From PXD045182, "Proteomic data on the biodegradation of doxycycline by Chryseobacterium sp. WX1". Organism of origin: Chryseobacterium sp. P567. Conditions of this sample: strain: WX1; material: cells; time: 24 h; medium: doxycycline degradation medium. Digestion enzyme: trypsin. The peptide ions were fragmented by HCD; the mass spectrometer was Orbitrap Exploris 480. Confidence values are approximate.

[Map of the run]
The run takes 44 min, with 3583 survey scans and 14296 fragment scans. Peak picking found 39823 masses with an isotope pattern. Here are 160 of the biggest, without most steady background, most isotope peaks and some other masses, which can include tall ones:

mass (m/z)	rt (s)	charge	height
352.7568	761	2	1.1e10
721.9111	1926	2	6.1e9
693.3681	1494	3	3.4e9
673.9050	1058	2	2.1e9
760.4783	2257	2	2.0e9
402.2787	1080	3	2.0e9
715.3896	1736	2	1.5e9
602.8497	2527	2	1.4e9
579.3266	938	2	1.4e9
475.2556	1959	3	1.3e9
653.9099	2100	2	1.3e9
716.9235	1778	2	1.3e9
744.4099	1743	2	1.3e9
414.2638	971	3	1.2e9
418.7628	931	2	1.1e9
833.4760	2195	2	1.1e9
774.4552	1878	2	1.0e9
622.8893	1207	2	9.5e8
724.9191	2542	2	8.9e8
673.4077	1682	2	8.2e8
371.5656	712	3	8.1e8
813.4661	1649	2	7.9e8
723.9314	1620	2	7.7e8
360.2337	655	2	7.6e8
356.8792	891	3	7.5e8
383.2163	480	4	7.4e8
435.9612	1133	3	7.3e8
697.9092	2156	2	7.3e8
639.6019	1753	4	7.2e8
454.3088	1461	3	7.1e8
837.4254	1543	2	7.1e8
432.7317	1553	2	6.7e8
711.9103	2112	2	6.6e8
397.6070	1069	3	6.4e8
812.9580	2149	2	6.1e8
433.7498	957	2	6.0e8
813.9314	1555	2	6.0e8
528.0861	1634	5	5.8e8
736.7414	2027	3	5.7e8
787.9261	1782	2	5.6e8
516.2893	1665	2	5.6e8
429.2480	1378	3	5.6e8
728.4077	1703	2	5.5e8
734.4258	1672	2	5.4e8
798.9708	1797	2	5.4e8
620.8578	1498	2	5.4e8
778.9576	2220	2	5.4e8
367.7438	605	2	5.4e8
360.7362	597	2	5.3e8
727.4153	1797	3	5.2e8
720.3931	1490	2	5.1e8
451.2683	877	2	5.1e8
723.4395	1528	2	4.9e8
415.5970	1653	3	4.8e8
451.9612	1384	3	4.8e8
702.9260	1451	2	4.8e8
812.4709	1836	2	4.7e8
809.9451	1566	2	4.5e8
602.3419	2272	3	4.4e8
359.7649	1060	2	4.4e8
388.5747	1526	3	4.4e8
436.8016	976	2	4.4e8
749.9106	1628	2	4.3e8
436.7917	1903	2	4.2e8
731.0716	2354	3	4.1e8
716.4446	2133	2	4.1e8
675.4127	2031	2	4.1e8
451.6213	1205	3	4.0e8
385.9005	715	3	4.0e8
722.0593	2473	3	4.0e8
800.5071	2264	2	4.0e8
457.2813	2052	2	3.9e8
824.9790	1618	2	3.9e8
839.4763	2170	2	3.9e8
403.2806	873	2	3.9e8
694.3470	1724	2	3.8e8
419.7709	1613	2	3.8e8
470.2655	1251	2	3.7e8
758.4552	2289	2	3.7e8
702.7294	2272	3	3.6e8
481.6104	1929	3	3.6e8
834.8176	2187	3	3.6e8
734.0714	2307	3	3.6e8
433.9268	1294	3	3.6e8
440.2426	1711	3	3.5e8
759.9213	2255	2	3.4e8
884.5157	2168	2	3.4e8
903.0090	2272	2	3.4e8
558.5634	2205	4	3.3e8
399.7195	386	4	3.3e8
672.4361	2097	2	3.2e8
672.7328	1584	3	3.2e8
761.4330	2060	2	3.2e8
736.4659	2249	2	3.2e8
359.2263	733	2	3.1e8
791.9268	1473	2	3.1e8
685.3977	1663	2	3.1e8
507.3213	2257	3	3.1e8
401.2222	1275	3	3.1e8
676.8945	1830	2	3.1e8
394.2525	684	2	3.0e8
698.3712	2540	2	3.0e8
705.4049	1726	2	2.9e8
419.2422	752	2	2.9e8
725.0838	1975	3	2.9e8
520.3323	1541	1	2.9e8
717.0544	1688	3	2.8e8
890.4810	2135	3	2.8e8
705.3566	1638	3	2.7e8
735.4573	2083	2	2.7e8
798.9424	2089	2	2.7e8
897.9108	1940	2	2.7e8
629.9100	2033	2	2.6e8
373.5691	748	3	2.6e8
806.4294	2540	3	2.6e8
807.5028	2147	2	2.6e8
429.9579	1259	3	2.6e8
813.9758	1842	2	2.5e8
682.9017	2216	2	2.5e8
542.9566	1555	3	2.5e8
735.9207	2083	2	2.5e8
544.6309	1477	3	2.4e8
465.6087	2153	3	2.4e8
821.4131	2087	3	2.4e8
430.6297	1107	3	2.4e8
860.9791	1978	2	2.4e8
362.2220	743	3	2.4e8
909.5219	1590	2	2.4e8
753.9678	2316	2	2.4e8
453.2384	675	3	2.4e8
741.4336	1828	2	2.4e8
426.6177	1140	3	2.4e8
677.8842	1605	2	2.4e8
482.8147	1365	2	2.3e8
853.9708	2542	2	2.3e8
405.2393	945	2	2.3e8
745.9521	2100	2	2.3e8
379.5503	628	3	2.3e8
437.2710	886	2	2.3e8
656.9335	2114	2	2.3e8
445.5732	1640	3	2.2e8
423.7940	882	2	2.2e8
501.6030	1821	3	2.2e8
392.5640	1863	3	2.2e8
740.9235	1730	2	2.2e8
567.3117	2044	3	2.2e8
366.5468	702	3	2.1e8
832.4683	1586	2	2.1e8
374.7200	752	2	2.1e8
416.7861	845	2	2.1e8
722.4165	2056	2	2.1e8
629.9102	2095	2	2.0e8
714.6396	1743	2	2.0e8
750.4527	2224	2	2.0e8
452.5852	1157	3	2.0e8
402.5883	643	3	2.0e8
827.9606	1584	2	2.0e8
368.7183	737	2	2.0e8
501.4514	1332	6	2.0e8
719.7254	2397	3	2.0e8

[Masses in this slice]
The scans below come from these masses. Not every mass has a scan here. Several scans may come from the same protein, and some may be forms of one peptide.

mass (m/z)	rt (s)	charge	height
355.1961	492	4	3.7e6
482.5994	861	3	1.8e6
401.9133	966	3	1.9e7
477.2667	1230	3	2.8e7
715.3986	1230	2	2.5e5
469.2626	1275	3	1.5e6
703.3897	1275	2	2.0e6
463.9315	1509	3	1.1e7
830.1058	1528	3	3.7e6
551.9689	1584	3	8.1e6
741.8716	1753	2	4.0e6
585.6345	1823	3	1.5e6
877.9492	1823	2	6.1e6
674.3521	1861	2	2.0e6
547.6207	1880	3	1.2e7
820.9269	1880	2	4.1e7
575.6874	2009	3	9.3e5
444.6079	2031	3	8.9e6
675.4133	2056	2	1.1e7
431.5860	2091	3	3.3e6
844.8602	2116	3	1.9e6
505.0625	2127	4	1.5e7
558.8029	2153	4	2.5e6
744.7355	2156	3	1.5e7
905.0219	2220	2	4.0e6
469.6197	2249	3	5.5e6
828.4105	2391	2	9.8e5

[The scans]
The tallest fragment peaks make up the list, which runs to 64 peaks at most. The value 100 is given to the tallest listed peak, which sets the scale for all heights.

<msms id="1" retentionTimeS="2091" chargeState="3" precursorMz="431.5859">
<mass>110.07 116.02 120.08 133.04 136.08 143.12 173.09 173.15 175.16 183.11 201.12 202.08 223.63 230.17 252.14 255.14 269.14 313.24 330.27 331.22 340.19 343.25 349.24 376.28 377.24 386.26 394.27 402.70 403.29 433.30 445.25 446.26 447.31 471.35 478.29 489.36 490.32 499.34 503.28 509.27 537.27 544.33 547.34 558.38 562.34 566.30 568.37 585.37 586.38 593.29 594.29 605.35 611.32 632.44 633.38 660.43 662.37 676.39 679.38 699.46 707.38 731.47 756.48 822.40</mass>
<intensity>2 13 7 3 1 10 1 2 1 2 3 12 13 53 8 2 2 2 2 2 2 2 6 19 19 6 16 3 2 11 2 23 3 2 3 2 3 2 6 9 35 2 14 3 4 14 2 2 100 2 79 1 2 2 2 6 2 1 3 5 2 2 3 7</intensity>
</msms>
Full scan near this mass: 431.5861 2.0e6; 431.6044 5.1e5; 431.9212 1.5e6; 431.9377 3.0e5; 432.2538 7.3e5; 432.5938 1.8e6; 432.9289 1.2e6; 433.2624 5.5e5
Peak identities: 376.28 = y1 +K(+229.16), 489.36 = y2 +L, 586.38 = y3 +D(-18.01), 699.46 = y4 +I, 756.48 = y5 +G, 377.24 = b1 +(+229.16)-F, 537.27 = b2 +C(+57.02), 594.29 = b3 +G, 707.38 = b4 +I, 471.35 = y2-H2O, 568.37 = y3-H2O, 349.24 = a1, 509.27 = a2, 566.30 = a3, 679.38 = a4, 120.08 = imm F, 133.04 = imm C(cam), 230.17 = tag ion
Candidates, best first:
- (+229.16)-FC(+57.02)GID(-18.01)LK(+229.16): fairly confident
Source protein: TetR/AcrR family transcriptional regulator (EU348_21140, A0A411DT59, Chryseobacterium indologenes)

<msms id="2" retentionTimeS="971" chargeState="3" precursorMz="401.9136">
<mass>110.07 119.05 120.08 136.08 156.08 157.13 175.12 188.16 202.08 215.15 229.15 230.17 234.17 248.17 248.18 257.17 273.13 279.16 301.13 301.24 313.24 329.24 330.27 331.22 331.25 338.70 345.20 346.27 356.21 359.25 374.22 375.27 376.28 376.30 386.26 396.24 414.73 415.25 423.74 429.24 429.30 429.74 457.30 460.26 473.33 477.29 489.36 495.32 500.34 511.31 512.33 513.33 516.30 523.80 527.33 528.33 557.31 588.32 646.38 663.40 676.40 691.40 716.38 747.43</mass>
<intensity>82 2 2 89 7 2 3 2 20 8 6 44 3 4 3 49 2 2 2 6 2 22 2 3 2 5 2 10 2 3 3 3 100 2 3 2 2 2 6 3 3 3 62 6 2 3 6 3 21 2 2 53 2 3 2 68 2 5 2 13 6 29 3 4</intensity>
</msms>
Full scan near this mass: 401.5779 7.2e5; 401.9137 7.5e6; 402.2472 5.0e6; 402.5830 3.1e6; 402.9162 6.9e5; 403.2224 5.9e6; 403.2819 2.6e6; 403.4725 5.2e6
Peak identities: 376.28 = y1 +K(+229.16), 513.33 = y2 +H, 257.17 = y2++, 676.40 = y3 +Y, 338.70 = y3++, 747.43 = y4 +A, 374.22 = y4++, 386.26 = b2 +(+229.16)-GV, 457.30 = b3 +A, 528.33 = b4 +A, 691.40 = b5 +Y, 414.73 = b6++ +H, 359.25 = y1-NH3, 495.32 = y2-H2O, 429.30 = a3, 500.34 = a4, 663.40 = a5, 396.24 = p-NH3+++, 273.13 = int YH-CO, 301.13 = int YH, 110.07 = imm H, 136.08 = imm Y, 230.17 = tag ion
Candidates, best first:
- (+229.16)-GVAAYHK(+229.16): leaning

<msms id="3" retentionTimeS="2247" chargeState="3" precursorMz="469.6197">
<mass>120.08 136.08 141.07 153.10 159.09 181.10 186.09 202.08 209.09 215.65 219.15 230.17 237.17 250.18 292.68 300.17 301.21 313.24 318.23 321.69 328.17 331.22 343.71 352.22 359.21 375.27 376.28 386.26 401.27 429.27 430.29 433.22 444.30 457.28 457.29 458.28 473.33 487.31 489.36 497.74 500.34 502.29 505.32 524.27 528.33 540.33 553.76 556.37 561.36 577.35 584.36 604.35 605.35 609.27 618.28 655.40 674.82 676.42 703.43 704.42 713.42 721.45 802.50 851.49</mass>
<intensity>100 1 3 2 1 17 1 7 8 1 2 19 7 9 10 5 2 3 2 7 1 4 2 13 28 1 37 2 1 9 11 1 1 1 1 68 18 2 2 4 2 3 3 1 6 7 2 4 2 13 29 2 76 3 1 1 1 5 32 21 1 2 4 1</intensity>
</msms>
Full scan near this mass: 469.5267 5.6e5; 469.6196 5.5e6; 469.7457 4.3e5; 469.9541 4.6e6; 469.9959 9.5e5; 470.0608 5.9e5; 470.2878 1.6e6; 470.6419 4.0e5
Peak identities: 376.28 = y1 +K(+229.16), 473.33 = y2 +P, 237.17 = y2++, 556.37 = y3 +T(-18.01), 703.43 = y4 +F, 352.22 = y4++, 802.50 = y5 +V, 359.21 = b1 +(+229.16)-E, 458.28 = b2 +V, 605.35 = b3 +F, 704.42 = b4 +V, 851.49 = b5 +F, 343.71 = y4-NH3++, 331.22 = a1, 430.29 = a2, 577.35 = a3, 676.42 = a4, 153.10 = int T(-18.01)P-CO, 181.10 = int T(-18.01)P, 328.17 = int FT(-18.01)P, 120.08 = imm F, 230.17 = tag ion
Candidates, best first:
- (+229.16)-EVFVFT(-18.01)PK(+229.16): fairly confident
Source protein: Bifunctional (P)ppGpp synthetase/guanosine-3',5'-bis(Diphosphate) 3'-pyrophosphohydrolase (EU348_09635, A0A411DM37, Chryseobacterium indologenes)

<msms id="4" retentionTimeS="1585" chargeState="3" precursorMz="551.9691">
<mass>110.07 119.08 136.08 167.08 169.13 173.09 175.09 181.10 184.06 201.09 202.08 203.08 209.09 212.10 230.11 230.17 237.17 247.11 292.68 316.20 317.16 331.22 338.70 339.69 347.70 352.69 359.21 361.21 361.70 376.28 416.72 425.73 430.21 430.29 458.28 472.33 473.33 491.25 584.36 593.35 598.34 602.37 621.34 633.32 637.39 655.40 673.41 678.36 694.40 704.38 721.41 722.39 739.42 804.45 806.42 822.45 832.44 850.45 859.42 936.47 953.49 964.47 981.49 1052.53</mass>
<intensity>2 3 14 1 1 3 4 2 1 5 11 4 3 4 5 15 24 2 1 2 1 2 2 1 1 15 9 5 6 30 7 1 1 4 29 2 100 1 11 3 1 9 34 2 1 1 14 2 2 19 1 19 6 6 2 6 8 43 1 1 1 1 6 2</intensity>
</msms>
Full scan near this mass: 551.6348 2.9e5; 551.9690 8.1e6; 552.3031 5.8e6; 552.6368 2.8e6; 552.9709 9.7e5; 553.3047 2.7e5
Peak identities: 376.28 = y1 +K(+229.16), 473.33 = y2 +P, 237.17 = y2++, 602.37 = y3 +E, 673.41 = y4 +A, 804.45 = y5 +M, 359.21 = b1 +(+229.16)-E, 458.28 = b2 +V, 621.34 = b3 +Y, 722.39 = b4 +T, 850.45 = b5 +Q, 981.49 = b6 +M, 1052.53 = b7 +A, 584.36 = y3-H2O, 292.68 = y3-H2O++, 655.40 = y4-H2O, 704.38 = b4-H2O, 832.44 = b5-H2O, 964.47 = b6-NH3, 331.22 = a1, 430.29 = a2, 593.35 = a3, 694.40 = a4, 822.45 = a5, 953.49 = a6, 173.09 = int AE-CO, 175.09 = int MA-CO, 201.09 = int AE, 203.08 = int MA, 212.10 = int TQ-H2O, 230.11 = int TQ, 136.08 = imm Y, 230.17 = tag ion
Candidates, best first:
- (+229.16)-EVYTQMAEPK(+229.16): confident
Source protein: NADH-quinone oxidoreductase subunit B (nuoB, A0A0N0ZV60, Chryseobacterium indologenes)

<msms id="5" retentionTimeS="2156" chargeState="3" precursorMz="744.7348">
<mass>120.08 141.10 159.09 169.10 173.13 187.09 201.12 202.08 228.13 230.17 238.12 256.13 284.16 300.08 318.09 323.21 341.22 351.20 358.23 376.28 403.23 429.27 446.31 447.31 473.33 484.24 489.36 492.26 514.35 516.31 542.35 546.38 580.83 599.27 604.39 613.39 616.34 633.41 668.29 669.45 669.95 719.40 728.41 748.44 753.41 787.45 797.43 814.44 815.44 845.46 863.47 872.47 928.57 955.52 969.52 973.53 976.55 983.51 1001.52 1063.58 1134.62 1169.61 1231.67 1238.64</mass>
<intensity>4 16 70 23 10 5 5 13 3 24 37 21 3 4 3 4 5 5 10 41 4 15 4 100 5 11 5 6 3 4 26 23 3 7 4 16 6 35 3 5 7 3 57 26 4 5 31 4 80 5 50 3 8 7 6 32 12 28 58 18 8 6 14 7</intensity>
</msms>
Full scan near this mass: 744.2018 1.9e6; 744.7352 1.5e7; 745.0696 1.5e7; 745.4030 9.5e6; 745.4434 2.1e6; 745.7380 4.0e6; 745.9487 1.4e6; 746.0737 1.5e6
Peak identities: 376.28 = y1 +K(+229.16), 447.31 = y2 +A, 546.38 = y3 +V, 633.41 = y4 +S, 748.44 = y5 +D, 863.47 = y6 +D, 976.55 = y7 +I, 1063.58 = y8 +S, 1134.62 = y9 +A, 1231.67 = y10 +P, 616.34 = y10++, 358.23 = b1 +(+229.16)-Q, 429.27 = b2 +A, 542.35 = b3 +I, 613.39 = b4 +A, 728.41 = b5 +D, 815.44 = b6 +S, 1001.52 = b7 +W, 1169.61 = b9 +PA, 845.46 = y6-H2O, 797.43 = b6-H2O, 983.51 = b7-H2O, 1238.64 = b10-H2O, 514.35 = a3, 787.45 = a6, 973.53 = a7, 141.10 = int PA-CO, 169.10 = int PA, 173.13 = int SI-CO, 201.12 = int SI, 238.12 = int PAS-H2O, 256.13 = int PAS, 300.08 = int DDS-H2O, 318.09 = int DDS, 484.24 = int PASID, 599.27 = int PASIDD, 159.09 = imm W, 230.17 = tag ion
Candidates, best first:
- (+229.16)-QAIADSWPASIDDSVAK(+229.16): confident
Source protein: NAD-dependent epimerase (AOB46_05315, A0A0N0ZY20, Chryseobacterium indologenes)

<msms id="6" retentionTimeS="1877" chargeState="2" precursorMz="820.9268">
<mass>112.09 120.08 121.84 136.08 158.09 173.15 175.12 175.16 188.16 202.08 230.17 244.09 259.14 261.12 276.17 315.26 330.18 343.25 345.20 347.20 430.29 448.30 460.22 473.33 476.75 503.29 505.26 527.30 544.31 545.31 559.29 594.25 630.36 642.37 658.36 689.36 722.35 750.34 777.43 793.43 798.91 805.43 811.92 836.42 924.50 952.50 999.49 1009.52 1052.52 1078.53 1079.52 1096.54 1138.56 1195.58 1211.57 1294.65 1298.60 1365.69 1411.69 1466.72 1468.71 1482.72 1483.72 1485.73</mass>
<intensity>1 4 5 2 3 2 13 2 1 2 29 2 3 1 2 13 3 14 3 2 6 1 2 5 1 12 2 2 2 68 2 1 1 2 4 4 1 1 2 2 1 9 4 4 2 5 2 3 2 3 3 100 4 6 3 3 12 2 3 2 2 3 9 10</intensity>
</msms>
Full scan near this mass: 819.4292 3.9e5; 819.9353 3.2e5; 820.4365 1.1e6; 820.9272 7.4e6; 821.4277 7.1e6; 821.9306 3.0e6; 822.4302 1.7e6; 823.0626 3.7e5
Peak identities: 175.12 = y1 +R, 276.17 = y2 +T, 347.20 = y3 +A, 503.29 = y5 +GV, 689.36 = y7 +GE, 836.42 = y8 +F, 999.49 = y9 +Y, 1096.54 = y10 +P, 1211.57 = y11 +D, 1298.60 = y12 +S, 343.25 = b1 +(+229.16)-I, 430.29 = b2 +S, 545.31 = b3 +D, 642.37 = b4 +P, 805.43 = b5 +Y, 952.50 = b6 +F, 1009.52 = b7 +G, 1138.56 = b8 +E, 1195.58 = b9 +G, 1294.65 = b10 +V, 1365.69 = b11 +A, 158.09 = y1-NH3, 259.14 = y2-NH3, 330.18 = y3-NH3, 1078.53 = y10-H2O, 1079.52 = y10-NH3, 527.30 = b3-H2O, 315.26 = a1, 777.43 = a5, 924.50 = a6, 811.92 = p-H2O++, 244.09 = int GEG, 261.12 = int PY, 594.25 = int PYFGE, 112.09 = imm R-NH3, 120.08 = imm F, 136.08 = imm Y, 230.17 = tag ion
Candidates, best first:
- (+229.16)-ISDPYFGEGVATR: confident
Source protein: TetR/AcrR family transcriptional regulator (EU348_21140, A0A411DT59, Chryseobacterium indologenes)

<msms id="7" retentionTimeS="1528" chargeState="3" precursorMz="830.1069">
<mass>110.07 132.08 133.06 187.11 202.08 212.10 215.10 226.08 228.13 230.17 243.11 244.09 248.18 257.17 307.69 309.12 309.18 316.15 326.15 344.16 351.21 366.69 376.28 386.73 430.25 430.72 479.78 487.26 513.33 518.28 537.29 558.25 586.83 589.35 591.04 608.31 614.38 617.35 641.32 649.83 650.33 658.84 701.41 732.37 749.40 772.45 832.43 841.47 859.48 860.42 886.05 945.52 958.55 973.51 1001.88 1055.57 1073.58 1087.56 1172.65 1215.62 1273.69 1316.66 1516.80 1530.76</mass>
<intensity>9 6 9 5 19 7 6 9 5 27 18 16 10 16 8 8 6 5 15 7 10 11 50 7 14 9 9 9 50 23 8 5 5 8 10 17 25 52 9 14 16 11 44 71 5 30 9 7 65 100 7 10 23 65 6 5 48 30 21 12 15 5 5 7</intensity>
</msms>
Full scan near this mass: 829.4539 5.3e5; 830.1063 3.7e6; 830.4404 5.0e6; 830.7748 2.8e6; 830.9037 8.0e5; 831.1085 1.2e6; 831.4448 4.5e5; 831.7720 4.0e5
Peak identities: 376.28 = y1 +K(+229.16), 513.33 = y2 +H, 257.17 = y2++, 614.38 = y3 +T, 307.69 = y3++, 701.41 = y4 +S, 351.21 = y4++, 772.45 = y5 +A, 386.73 = y5++, 859.48 = y6 +S, 430.25 = y6++, 958.55 = y7 +V, 479.78 = y7++, 1073.58 = y8 +D, 537.29 = y8++, 1172.65 = y9 +V, 586.83 = y9++, 1273.69 = y10 +T, 518.28 = b3 +(+229.16)-SNS, 617.35 = b4 +V, 732.37 = b5 +D, 973.51 = b7 +QI, 1087.56 = b8 +N, 1215.62 = b9 +Q, 1316.66 = b10 +T, 1530.76 = b12 +VD, 841.47 = y6-H2O, 1055.57 = y8-H2O, 749.40 = y12-H2O++, 589.35 = a4, 945.52 = a7, 187.11 = int SV, 215.10 = int VD, 228.13 = int IN, 243.11 = int NQ, 244.09 = int DQ, 316.15 = int TVD, 326.15 = int STH, 344.16 = int NQT, 110.07 = imm H, 230.17 = tag ion
Candidates, best first:
- (+229.16)-SNSVDQINQTVDVSASTHK(+229.16): confident
Source protein: Gliding motility protein GldL (gldL, A0A1Z3W8F2, Chryseobacterium indologenes)

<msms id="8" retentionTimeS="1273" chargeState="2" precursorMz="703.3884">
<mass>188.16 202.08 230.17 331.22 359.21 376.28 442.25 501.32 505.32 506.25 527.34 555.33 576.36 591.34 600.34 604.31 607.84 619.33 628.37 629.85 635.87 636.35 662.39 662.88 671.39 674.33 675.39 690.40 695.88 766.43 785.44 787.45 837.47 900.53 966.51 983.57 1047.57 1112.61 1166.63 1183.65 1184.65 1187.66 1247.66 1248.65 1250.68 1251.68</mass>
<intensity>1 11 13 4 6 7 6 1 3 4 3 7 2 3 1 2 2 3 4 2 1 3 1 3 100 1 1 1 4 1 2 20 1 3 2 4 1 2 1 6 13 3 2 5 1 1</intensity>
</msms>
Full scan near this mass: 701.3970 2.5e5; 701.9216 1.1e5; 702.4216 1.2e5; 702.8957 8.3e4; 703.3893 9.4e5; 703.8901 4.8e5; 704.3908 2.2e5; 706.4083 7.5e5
Peak identities: 376.28 = y1 +K(+229.16), 505.32 = y2 +E, 576.36 = y3 +A, 690.40 = y4 +N, 787.45 = y5 +P, 900.53 = y6 +L, 1047.57 = y7 +M(+15.99), 359.21 = b1 +(+229.16)-E, 506.25 = b2 +M(+15.99), 619.33 = b3 +L, 983.57 = y7-CH4SO, 442.25 = b2-CH4SO, 555.33 = b3-CH4SO, 766.43 = b5-CH4SO, 837.47 = b6-CH4SO, 966.51 = b7-CH4SO, 331.22 = a1, 591.34 = a3, 671.39 = p-CH4SO++, 230.17 = tag ion
Candidates, best first:
- (+229.16)-EM(+15.99)LPNAEK(+229.16): confident
Source protein: 3-methyl-2-oxobutanoate dehydrogenase (2-methylpropanoyl-transferring) (EU348_08400, A0A411DLE1, Chryseobacterium indologenes)

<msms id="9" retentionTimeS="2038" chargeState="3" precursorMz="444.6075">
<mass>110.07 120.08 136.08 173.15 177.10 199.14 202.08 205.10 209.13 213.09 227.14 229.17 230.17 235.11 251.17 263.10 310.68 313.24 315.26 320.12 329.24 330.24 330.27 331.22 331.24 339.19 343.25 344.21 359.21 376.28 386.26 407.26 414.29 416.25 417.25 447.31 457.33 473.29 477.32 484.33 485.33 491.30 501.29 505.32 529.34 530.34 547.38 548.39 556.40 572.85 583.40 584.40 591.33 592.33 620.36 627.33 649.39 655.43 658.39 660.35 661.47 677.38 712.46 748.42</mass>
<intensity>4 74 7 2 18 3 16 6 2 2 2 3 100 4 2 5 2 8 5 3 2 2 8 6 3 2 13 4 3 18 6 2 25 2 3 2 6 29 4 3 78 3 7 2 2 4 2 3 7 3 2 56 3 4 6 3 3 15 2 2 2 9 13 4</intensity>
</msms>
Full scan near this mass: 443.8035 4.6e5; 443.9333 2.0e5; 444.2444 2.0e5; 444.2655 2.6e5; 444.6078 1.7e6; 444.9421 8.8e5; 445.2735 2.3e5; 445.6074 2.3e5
Peak identities: 376.28 = y1 +K(+229.16), 473.29 = y2 +D(-18.01), 620.36 = y3 +F, 310.68 = y3++, 677.38 = y4 +G, 339.19 = y4++, 748.42 = y5 +A, 343.25 = b1 +(+229.16)-I, 414.29 = b2 +A, 485.33 = b3 +A, 584.40 = b4 +V, 655.43 = b5 +A, 712.46 = b6 +G, 660.35 = y4-NH3, 315.26 = a1, 457.33 = a3, 556.40 = a4, 177.10 = int GF-CO, 205.10 = int GF, 120.08 = imm F, 230.17 = tag ion
Candidates, best first:
- (+229.16)-IAAVAGFD(-18.01)K(+229.16): fairly confident
Source protein: TetR/AcrR family transcriptional regulator (EU348_21140, A0A411DT59, Chryseobacterium indologenes)

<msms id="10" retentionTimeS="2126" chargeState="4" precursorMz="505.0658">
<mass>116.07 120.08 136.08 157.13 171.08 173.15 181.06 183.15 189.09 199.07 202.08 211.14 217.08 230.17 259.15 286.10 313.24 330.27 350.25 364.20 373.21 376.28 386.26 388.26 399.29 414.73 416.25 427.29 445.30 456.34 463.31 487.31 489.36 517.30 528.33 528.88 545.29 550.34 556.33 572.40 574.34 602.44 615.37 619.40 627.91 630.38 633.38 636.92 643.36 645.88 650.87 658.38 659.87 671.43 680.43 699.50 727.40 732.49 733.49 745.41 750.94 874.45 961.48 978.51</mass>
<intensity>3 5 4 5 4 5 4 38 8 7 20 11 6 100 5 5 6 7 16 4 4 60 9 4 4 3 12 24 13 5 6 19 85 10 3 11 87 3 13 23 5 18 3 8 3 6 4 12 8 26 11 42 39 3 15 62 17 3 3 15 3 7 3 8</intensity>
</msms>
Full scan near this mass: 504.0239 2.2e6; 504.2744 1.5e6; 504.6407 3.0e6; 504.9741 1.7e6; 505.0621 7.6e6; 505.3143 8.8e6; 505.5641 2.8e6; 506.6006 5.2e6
Peak identities: 376.28 = y1 +K(+229.16), 489.36 = y2 +L, 602.44 = y3 +I, 699.50 = y4 +P, 350.25 = y4++, 528.88 = y5++ +K(+229.16), 572.40 = y6++ +S, 636.92 = y7++ +E, 680.43 = y8++ +S, 416.25 = b1 +(+229.16)-W, 545.29 = b2 +E, 658.38 = b3 +L, 745.41 = b4 +S, 874.45 = b5 +E, 961.48 = b6 +S, 659.87 = b7++ +K(+229.16), 627.91 = y7-H2O++, 671.43 = y8-H2O++, 727.40 = b4-H2O, 650.87 = b7-H2O++, 388.26 = a1, 517.30 = a2, 630.38 = a3, 183.15 = int PI-CO, 189.09 = int SE-CO, 199.07 = int SE-H2O, 211.14 = int PI, 217.08 = int SE, 427.29 = int SK(+229.16)-H2O, 445.30 = int SK(+229.16), 556.33 = int ESK(+229.16)-H2O, 574.34 = int ESK(+229.16), 230.17 = tag ion
Candidates, best first:
- (+229.16)-WELSESK(+229.16)PILK(+229.16): fairly confident
Source protein: TetR/AcrR family transcriptional regulator (EU348_21140, A0A411DT59, Chryseobacterium indologenes)

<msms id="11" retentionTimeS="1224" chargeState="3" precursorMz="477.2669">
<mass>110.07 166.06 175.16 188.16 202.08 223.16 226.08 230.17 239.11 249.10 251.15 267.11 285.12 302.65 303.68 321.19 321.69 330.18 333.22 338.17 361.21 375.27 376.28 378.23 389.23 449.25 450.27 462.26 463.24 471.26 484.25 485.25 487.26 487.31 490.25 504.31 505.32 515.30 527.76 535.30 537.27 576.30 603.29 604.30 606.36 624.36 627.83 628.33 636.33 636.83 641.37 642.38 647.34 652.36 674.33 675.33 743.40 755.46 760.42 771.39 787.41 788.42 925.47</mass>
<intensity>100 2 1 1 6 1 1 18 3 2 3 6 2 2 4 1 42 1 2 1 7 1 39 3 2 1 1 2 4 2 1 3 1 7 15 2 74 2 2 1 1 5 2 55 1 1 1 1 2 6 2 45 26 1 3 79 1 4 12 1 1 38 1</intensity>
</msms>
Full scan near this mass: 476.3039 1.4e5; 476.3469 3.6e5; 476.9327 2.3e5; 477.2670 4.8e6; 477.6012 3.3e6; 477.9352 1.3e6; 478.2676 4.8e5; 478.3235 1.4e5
Peak identities: 376.28 = y1 +K(+229.16), 505.32 = y2 +E, 642.38 = y3 +H, 321.69 = y3++, 755.46 = y4 +L, 378.23 = y4++, 535.30 = y7++ +ENA, 361.21 = b1 +(+229.16)-M, 490.25 = b2 +E, 604.30 = b3 +N, 675.33 = b4 +A, 788.42 = b5 +L, 925.47 = b6 +H, 463.24 = b6++, 527.76 = b7++ +E, 487.31 = y2-H2O, 624.36 = y3-H2O, 771.39 = b5-NH3, 333.22 = a1, 462.26 = a2, 576.30 = a3, 647.34 = a4, 760.42 = a5, 471.26 = p-H2O+++, 223.16 = int LH-CO, 239.11 = int HE-CO, 249.10 = int HE-H2O, 251.15 = int LH, 267.11 = int HE, 110.07 = imm H, 230.17 = tag ion
Candidates, best first:
- (+229.16)-MENALHEK(+229.16): confident
Source protein: 3-methyl-2-oxobutanoate dehydrogenase (2-methylpropanoyl-transferring) (EU348_08400, A0A411DLE1, Chryseobacterium indologenes)

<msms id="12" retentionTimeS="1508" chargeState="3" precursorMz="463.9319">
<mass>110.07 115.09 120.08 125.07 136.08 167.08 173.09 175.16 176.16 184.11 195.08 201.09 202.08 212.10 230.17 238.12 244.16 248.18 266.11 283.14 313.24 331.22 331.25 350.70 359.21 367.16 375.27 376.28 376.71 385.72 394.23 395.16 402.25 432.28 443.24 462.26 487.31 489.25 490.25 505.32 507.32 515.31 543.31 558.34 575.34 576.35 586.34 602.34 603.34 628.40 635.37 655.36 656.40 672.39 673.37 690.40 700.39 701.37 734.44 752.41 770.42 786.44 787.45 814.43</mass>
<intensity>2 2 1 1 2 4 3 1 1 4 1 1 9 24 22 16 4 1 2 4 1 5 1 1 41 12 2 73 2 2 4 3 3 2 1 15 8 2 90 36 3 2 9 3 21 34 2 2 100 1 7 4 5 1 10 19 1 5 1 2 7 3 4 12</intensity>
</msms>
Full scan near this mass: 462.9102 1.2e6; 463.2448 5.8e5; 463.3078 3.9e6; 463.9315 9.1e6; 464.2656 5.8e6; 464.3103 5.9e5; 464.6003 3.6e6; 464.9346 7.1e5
Relative to scan 8, this peptide measures about 15.99 Da lighter. The peaks in common include scan 8's b1, y1, y2, y3, y4 and y5. Shifted by that mass: that scan's b2 to 490.25, b3 to 603.34.
Peak identities: 376.28 = y1 +K(+229.16), 505.32 = y2 +E, 576.35 = y3 +A, 690.40 = y4 +N, 787.45 = y5 +P, 394.23 = y5++, 359.21 = b1 +(+229.16)-E, 490.25 = b2 +M, 603.34 = b3 +L, 700.39 = b4 +P, 814.43 = b5 +N, 487.31 = y2-H2O, 244.16 = y2-H2O++, 558.34 = y3-H2O, 672.39 = y4-H2O, 673.37 = y4-NH3, 770.42 = y5-NH3, 385.72 = y5-NH3++, 331.22 = a1, 462.26 = a2, 575.34 = a3, 786.44 = a5, 173.09 = int AE-CO, 184.11 = int PN-CO, 201.09 = int AE, 212.10 = int PN, 283.14 = int PNA, 230.17 = tag ion
Candidates, best first:
- (+229.16)-EMLPNAEK(+229.16): confident
Source protein: 3-methyl-2-oxobutanoate dehydrogenase (2-methylpropanoyl-transferring) (EU348_08400, A0A411DLE1, Chryseobacterium indologenes)

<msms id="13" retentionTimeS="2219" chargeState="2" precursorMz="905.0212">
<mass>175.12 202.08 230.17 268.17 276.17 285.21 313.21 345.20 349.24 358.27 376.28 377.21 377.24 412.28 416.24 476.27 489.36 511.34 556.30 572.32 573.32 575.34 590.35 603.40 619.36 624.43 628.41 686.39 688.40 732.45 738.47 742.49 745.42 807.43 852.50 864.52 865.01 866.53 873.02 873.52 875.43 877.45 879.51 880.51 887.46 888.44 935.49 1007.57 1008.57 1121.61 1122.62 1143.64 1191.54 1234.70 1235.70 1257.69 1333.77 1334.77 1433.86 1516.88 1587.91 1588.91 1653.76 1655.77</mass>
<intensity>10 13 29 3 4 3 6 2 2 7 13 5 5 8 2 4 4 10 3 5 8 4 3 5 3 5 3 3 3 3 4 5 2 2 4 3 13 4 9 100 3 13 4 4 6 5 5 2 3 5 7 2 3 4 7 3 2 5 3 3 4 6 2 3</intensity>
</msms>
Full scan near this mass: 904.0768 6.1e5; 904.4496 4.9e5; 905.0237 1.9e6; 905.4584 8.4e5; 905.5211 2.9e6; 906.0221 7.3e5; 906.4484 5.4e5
Peak identities: 376.28 = y1 +K(+229.16), 489.36 = y2 +L, 603.40 = y3 +N, 732.45 = y4 +E, 879.51 = y5 +F, 1007.57 = y6 +Q, 1121.61 = y7 +N, 1234.70 = y8 +L, 1333.77 = y9 +V, 377.21 = b1 +(+229.16)-M(+15.99), 476.27 = b2 +V, 575.34 = b3 +V, 358.27 = y1-H2O, 412.28 = b2-CH4SO, 511.34 = b3-CH4SO, 624.43 = b4-CH4SO, 738.47 = b5-CH4SO, 866.53 = b6-CH4SO, 873.02 = p-CH4SO++, 230.17 = tag ion, 880.51 = y5 isotope
Candidates, best first:
- (+229.16)-M(+15.99)VVLNQFENLK(+229.16): fairly confident
Source protein: TetR/AcrR family transcriptional regulator (EU348_21140, A0A411DT59, Chryseobacterium indologenes)

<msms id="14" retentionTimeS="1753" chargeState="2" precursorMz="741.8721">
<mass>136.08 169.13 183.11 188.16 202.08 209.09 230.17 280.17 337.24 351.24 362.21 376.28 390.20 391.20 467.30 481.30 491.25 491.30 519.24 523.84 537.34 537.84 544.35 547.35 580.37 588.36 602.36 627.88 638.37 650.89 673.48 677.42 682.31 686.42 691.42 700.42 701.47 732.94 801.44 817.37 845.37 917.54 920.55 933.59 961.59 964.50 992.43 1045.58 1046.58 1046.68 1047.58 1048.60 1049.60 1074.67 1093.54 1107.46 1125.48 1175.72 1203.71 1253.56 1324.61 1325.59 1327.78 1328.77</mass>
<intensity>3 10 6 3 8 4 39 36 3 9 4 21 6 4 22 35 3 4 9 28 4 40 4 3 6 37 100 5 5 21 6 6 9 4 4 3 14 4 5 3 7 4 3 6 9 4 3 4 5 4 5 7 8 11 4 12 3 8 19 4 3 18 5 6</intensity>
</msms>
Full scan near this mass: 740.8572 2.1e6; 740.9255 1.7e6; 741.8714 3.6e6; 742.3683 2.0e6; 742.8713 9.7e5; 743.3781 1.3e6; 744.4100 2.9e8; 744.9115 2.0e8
Peak identities: 376.28 = y1 +K(+229.16), 491.30 = y2 +D, 638.37 = y3 +F, 801.44 = y4 +Y, 964.50 = y5 +Y, 1093.54 = y6 +E, 390.20 = b1 +(+229.16)-C(+57.02), 519.24 = b2 +E, 682.31 = b3 +Y, 845.37 = b4 +Y, 992.43 = b5 +F, 1107.46 = b6 +D, 362.21 = a1, 491.25 = a2, 817.37 = a4, 136.08 = imm Y, 230.17 = tag ion
Candidates, best first:
- (+229.16)-C(+57.02)EYYFDK(+229.16): fairly confident
Source protein: NAD-dependent epimerase (AOB46_05315, A0A0N0ZY20, Chryseobacterium indologenes)

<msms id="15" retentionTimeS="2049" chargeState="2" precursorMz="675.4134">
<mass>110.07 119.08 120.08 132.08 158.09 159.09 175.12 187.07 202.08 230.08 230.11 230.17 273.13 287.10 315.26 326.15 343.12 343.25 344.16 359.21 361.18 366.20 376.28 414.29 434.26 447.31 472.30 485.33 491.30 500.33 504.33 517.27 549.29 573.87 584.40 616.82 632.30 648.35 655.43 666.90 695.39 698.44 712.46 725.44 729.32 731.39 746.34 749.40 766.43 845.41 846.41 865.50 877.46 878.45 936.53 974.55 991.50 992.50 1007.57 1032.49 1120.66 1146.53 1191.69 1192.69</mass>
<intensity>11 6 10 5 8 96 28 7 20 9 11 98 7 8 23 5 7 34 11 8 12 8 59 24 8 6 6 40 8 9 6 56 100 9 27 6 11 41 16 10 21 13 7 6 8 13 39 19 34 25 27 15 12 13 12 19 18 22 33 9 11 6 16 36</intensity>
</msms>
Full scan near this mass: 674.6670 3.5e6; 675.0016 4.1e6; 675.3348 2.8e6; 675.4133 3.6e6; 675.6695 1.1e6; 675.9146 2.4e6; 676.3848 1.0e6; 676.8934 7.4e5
Relative to scan 9, this peptide measures about 18.01 Da heavier. Recurring here: that scan's b1, b2, b3, b4, b5, b6 and y1. Moved by the same mass: that scan's y2 to 491.30, y4 to 695.39, y5 to 766.43.
Peak identities: 376.28 = y1 +K(+229.16), 491.30 = y2 +D, 695.39 = y4 +GF, 766.43 = y5 +A, 865.50 = y6 +V, 936.53 = y7 +A, 1007.57 = y8 +A, 343.25 = b1 +(+229.16)-I, 414.29 = b2 +A, 485.33 = b3 +A, 584.40 = b4 +V, 655.43 = b5 +A, 712.46 = b6 +G, 974.55 = b8 +FD, 749.40 = y5-NH3, 315.26 = a1, 666.90 = p-NH3++, 120.08 = imm F, 230.17 = tag ion
Candidates, best first:
- (+229.16)-IAAVAGFDK(+229.16): confident
Source protein: TetR/AcrR family transcriptional regulator (EU348_21140, A0A411DT59, Chryseobacterium indologenes)

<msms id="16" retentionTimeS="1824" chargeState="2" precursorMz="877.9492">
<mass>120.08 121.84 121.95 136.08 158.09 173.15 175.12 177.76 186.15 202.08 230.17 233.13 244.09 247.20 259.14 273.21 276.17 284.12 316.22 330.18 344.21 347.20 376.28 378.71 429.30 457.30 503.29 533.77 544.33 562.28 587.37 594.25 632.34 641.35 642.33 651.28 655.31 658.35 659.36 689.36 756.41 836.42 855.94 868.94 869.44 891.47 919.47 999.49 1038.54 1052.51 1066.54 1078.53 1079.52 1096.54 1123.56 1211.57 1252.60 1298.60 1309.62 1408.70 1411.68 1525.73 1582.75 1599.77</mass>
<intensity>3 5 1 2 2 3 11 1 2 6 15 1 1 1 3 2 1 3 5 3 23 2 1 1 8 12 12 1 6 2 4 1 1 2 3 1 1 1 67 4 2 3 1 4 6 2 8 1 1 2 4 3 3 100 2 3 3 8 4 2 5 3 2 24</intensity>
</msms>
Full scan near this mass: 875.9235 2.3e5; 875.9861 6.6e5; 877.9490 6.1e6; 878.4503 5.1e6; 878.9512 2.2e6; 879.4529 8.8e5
Against scan 6, this peptide measures about 114.04 Da heavier. Recurring here: that scan's y3, y5, y7, y8, y9, y10, y11 and y12. Shifted by that mass: that scan's b1 to 457.30 (b2 here), b2 to 544.33 (b3 here), b3 to 659.36 (b4 here), b4 to 756.41 (b5 here), b5 to 919.47 (b6 here).
Peak identities: 175.12 = y1 +R, 276.17 = y2 +T, 347.20 = y3 +A, 503.29 = y5 +GV, 632.34 = y6 +E, 689.36 = y7 +G, 836.42 = y8 +F, 999.49 = y9 +Y, 1096.54 = y10 +P, 1211.57 = y11 +D, 1298.60 = y12 +S, 1411.68 = y13 +I, 344.21 = b1 +(+229.16)-N, 457.30 = b2 +I, 544.33 = b3 +S, 659.36 = b4 +D, 756.41 = b5 +P, 919.47 = b6 +Y, 1066.54 = b7 +F, 1123.56 = b8 +G, 1252.60 = b9 +E, 1309.62 = b10 +G, 1408.70 = b11 +V, 158.09 = y1-NH3, 259.14 = y2-NH3, 330.18 = y3-NH3, 1078.53 = y10-H2O, 1079.52 = y10-NH3, 641.35 = b4-H2O, 642.33 = b4-NH3, 316.22 = a1, 429.30 = a2, 891.47 = a6, 1038.54 = a7, 868.94 = p-H2O++, 869.44 = p-NH3++, 244.09 = int GEG, 594.25 = int PYFGE, 651.28 = int PYFGEG, 120.08 = imm F, 136.08 = imm Y, 230.17 = tag ion
Candidates, best first:
- (+229.16)-NISDPYFGEGVATR: confident
Source protein: TetR/AcrR family transcriptional regulator (EU348_21140, A0A411DT59, Chryseobacterium indologenes)

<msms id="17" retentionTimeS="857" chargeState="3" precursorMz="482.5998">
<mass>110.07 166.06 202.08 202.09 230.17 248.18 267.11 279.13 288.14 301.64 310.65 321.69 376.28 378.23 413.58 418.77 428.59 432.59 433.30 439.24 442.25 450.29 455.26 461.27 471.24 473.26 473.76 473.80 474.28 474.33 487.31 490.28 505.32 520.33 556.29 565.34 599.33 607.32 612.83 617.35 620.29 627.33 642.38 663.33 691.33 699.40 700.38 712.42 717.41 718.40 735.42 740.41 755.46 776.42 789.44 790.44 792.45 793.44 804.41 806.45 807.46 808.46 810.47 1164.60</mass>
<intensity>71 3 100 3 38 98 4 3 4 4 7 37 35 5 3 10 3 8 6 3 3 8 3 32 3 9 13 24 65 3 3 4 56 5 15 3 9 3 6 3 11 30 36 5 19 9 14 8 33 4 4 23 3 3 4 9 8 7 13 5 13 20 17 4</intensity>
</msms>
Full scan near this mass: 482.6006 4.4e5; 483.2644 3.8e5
Against scan 11, this peptide measures about 16.00 Da heavier. Recurring here: that scan's y1, y2, y3, y3++, y4 and y4++. Moved by the same mass, divided by the ion's charge: scan 11's b3 to 620.29, b4 to 691.33, b5 to 804.41, b6++ to 471.24.
Peak identities: 376.28 = y1 +K(+229.16), 505.32 = y2 +E, 642.38 = y3 +H, 321.69 = y3++, 755.46 = y4 +L, 378.23 = y4++, 620.29 = b3 +(+229.16)-M(+15.99)EN, 691.33 = b4 +A, 804.41 = b5 +L, 471.24 = b6++ +H, 487.31 = y2-H2O, 442.25 = b2-CH4SO, 556.29 = b3-CH4SO, 627.33 = b4-CH4SO, 740.41 = b5-CH4SO, 663.33 = a4, 776.42 = a5, 461.27 = p-CH4SO+++, 110.07 = imm H, 230.17 = tag ion
Candidates, best first:
- (+229.16)-M(+15.99)ENALHEK(+229.16): fairly confident
Source protein: 3-methyl-2-oxobutanoate dehydrogenase (2-methylpropanoyl-transferring) (EU348_08400, A0A411DLE1, Chryseobacterium indologenes)

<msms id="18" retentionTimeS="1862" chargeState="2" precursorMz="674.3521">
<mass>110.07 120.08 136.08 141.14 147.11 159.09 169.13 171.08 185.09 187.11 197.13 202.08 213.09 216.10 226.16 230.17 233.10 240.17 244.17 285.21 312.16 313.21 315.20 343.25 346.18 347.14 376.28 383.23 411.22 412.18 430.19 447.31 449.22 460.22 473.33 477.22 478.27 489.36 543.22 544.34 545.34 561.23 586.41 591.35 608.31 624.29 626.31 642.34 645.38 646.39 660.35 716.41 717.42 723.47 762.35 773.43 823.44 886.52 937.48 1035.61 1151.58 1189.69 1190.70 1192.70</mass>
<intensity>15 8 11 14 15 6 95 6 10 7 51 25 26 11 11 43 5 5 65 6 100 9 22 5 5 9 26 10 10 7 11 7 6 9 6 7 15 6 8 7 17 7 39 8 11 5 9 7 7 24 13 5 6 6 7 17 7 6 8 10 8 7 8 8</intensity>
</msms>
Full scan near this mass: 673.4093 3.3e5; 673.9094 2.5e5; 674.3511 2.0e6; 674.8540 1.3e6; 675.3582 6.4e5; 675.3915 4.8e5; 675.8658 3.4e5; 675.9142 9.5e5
Peak identities: -
Candidates, best first: unknown

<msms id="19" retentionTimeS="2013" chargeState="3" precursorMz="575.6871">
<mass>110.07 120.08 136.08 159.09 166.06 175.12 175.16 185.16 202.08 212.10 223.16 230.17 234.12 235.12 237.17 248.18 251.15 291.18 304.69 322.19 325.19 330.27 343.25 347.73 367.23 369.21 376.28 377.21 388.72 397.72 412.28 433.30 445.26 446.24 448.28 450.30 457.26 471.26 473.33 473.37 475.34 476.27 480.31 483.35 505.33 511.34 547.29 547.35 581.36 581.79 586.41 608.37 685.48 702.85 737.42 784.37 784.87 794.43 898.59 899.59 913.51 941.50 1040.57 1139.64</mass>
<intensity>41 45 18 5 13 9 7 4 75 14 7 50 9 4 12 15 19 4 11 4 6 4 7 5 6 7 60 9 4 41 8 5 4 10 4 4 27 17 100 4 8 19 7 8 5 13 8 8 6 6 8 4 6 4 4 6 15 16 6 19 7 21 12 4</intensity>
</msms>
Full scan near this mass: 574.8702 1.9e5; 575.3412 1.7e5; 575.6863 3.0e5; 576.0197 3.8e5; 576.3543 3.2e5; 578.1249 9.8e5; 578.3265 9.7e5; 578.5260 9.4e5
Peak identities: 376.28 = y1 +K(+229.16), 473.33 = y2 +P, 237.17 = y2++, 586.41 = y3 +I, 685.48 = y4 +V, 367.23 = b1 +(+229.16)-H, 480.31 = b2 +L, 608.37 = b3 +Q, 304.69 = b3++, 737.42 = b4 +E, 369.21 = b4++, 794.43 = b5 +G, 397.72 = b5++, 941.50 = b6 +F, 471.26 = b6++, 1040.57 = b7 +V, 1139.64 = b8 +V, 388.72 = b5-H2O++, 913.51 = a6, 110.07 = imm H, 120.08 = imm F, 230.17 = tag ion
Candidates, best first:
- (+229.16)-HLQEGFVVIPK(+229.16): confident
Source protein: Glyoxal reductase (AOB46_16060, A0A0N0ZTD5, Chryseobacterium indologenes)

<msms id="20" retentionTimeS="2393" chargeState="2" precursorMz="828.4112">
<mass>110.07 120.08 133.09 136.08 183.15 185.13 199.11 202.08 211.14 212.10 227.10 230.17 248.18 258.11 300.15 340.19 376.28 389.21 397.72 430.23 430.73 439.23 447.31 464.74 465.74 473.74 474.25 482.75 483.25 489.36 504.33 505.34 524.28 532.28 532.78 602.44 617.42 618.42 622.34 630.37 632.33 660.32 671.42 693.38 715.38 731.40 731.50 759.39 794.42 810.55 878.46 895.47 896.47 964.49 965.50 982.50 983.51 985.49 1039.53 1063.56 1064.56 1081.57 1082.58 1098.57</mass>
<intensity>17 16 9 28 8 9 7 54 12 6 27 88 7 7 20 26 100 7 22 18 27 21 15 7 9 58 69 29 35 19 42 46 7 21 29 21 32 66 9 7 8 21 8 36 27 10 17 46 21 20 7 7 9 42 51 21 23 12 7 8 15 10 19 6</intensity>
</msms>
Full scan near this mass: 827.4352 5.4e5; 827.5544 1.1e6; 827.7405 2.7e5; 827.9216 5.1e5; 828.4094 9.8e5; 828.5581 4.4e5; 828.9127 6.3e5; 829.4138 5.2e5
Peak identities: -
Candidates, best first: no confident match

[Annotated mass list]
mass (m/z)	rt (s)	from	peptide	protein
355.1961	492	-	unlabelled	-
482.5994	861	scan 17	(+229.16)-M(+15.99)ENALHEK(+229.16)	3-methyl-2-oxobutanoate dehydrogenase (2-methylpropanoyl-transferring) (A0A411DLE1)
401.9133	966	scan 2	(+229.16)-GVAAYHK(+229.16) (uncertain)	-
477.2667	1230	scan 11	(+229.16)-MENALHEK(+229.16)	3-methyl-2-oxobutanoate dehydrogenase (2-methylpropanoyl-transferring) (A0A411DLE1)
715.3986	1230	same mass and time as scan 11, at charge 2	(+229.16)-MENALHEK(+229.16)	3-methyl-2-oxobutanoate dehydrogenase (2-methylpropanoyl-transferring) (A0A411DLE1)
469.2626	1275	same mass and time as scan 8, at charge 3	(+229.16)-EM(+15.99)LPNAEK(+229.16)	3-methyl-2-oxobutanoate dehydrogenase (2-methylpropanoyl-transferring) (A0A411DLE1)
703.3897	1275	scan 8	(+229.16)-EM(+15.99)LPNAEK(+229.16)	3-methyl-2-oxobutanoate dehydrogenase (2-methylpropanoyl-transferring) (A0A411DLE1)
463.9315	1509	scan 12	(+229.16)-EMLPNAEK(+229.16)	3-methyl-2-oxobutanoate dehydrogenase (2-methylpropanoyl-transferring) (A0A411DLE1)
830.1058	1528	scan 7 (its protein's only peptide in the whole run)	(+229.16)-SNSVDQINQTVDVSASTHK(+229.16)	gldL (rests on one peptide)
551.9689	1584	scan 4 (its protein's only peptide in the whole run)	(+229.16)-EVYTQMAEPK(+229.16)	nuoB (rests on one peptide)
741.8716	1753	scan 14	(+229.16)-C(+57.02)EYYFDK(+229.16)	NAD-dependent epimerase (A0A0N0ZY20)
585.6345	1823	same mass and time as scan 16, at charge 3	(+229.16)-NISDPYFGEGVATR	TetR/AcrR family transcriptional regulator (A0A411DT59)
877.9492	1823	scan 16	(+229.16)-NISDPYFGEGVATR	TetR/AcrR family transcriptional regulator (A0A411DT59)
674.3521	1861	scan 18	unlabelled	-
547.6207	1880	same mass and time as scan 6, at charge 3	(+229.16)-ISDPYFGEGVATR	TetR/AcrR family transcriptional regulator (A0A411DT59)
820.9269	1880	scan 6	(+229.16)-ISDPYFGEGVATR	TetR/AcrR family transcriptional regulator (A0A411DT59)
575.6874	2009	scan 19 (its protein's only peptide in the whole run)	(+229.16)-HLQEGFVVIPK(+229.16)	Glyoxal reductase (A0A0N0ZTD5) (rests on one peptide)
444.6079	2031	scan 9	(+229.16)-IAAVAGFD(-18.01)K(+229.16)	TetR/AcrR family transcriptional regulator (A0A411DT59)
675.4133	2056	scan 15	(+229.16)-IAAVAGFDK(+229.16)	TetR/AcrR family transcriptional regulator (A0A411DT59)
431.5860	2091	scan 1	(+229.16)-FC(+57.02)GID(-18.01)LK(+229.16)	TetR/AcrR family transcriptional regulator (A0A411DT59)
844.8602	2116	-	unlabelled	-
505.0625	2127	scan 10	(+229.16)-WELSESK(+229.16)PILK(+229.16)	TetR/AcrR family transcriptional regulator (A0A411DT59)
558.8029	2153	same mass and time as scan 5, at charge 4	(+229.16)-QAIADSWPASIDDSVAK(+229.16)	NAD-dependent epimerase (A0A0N0ZY20)
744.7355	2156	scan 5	(+229.16)-QAIADSWPASIDDSVAK(+229.16)	NAD-dependent epimerase (A0A0N0ZY20)
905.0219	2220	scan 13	(+229.16)-M(+15.99)VVLNQFENLK(+229.16)	TetR/AcrR family transcriptional regulator (A0A411DT59)
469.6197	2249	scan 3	(+229.16)-EVFVFT(-18.01)PK(+229.16)	Bifunctional (P)ppGpp synthetase/guanosine-3',5'-bis(Diphosphate) 3'-pyrophosphohydrolase (A0A411DM37)
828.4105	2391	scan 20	unlabelled	-

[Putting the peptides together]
- Scans 1, 6, 9, 10, 13, 15 and 16: 6 peptides of TetR/AcrR family transcriptional regulator (EU348_21140, A0A411DT59, Chryseobacterium indologenes). These scans cover residues 41-49, 94-104, 115-125, 141-154 and 180-186 of its 210 residues.
- Scans 5 and 14: 2 peptides of NAD-dependent epimerase (AOB46_05315, A0A0N0ZY20, Chryseobacterium indologenes). These scans cover residues 157-163 and 276-292 of its 321 residues.
- Scans 8, 11, 12 and 17: 2 peptides of 3-methyl-2-oxobutanoate dehydrogenase (2-methylpropanoyl-transferring) (EU348_08400, A0A411DLE1, Chryseobacterium indologenes). These scans cover residues 1-8 and 672-679 of its 690 residues.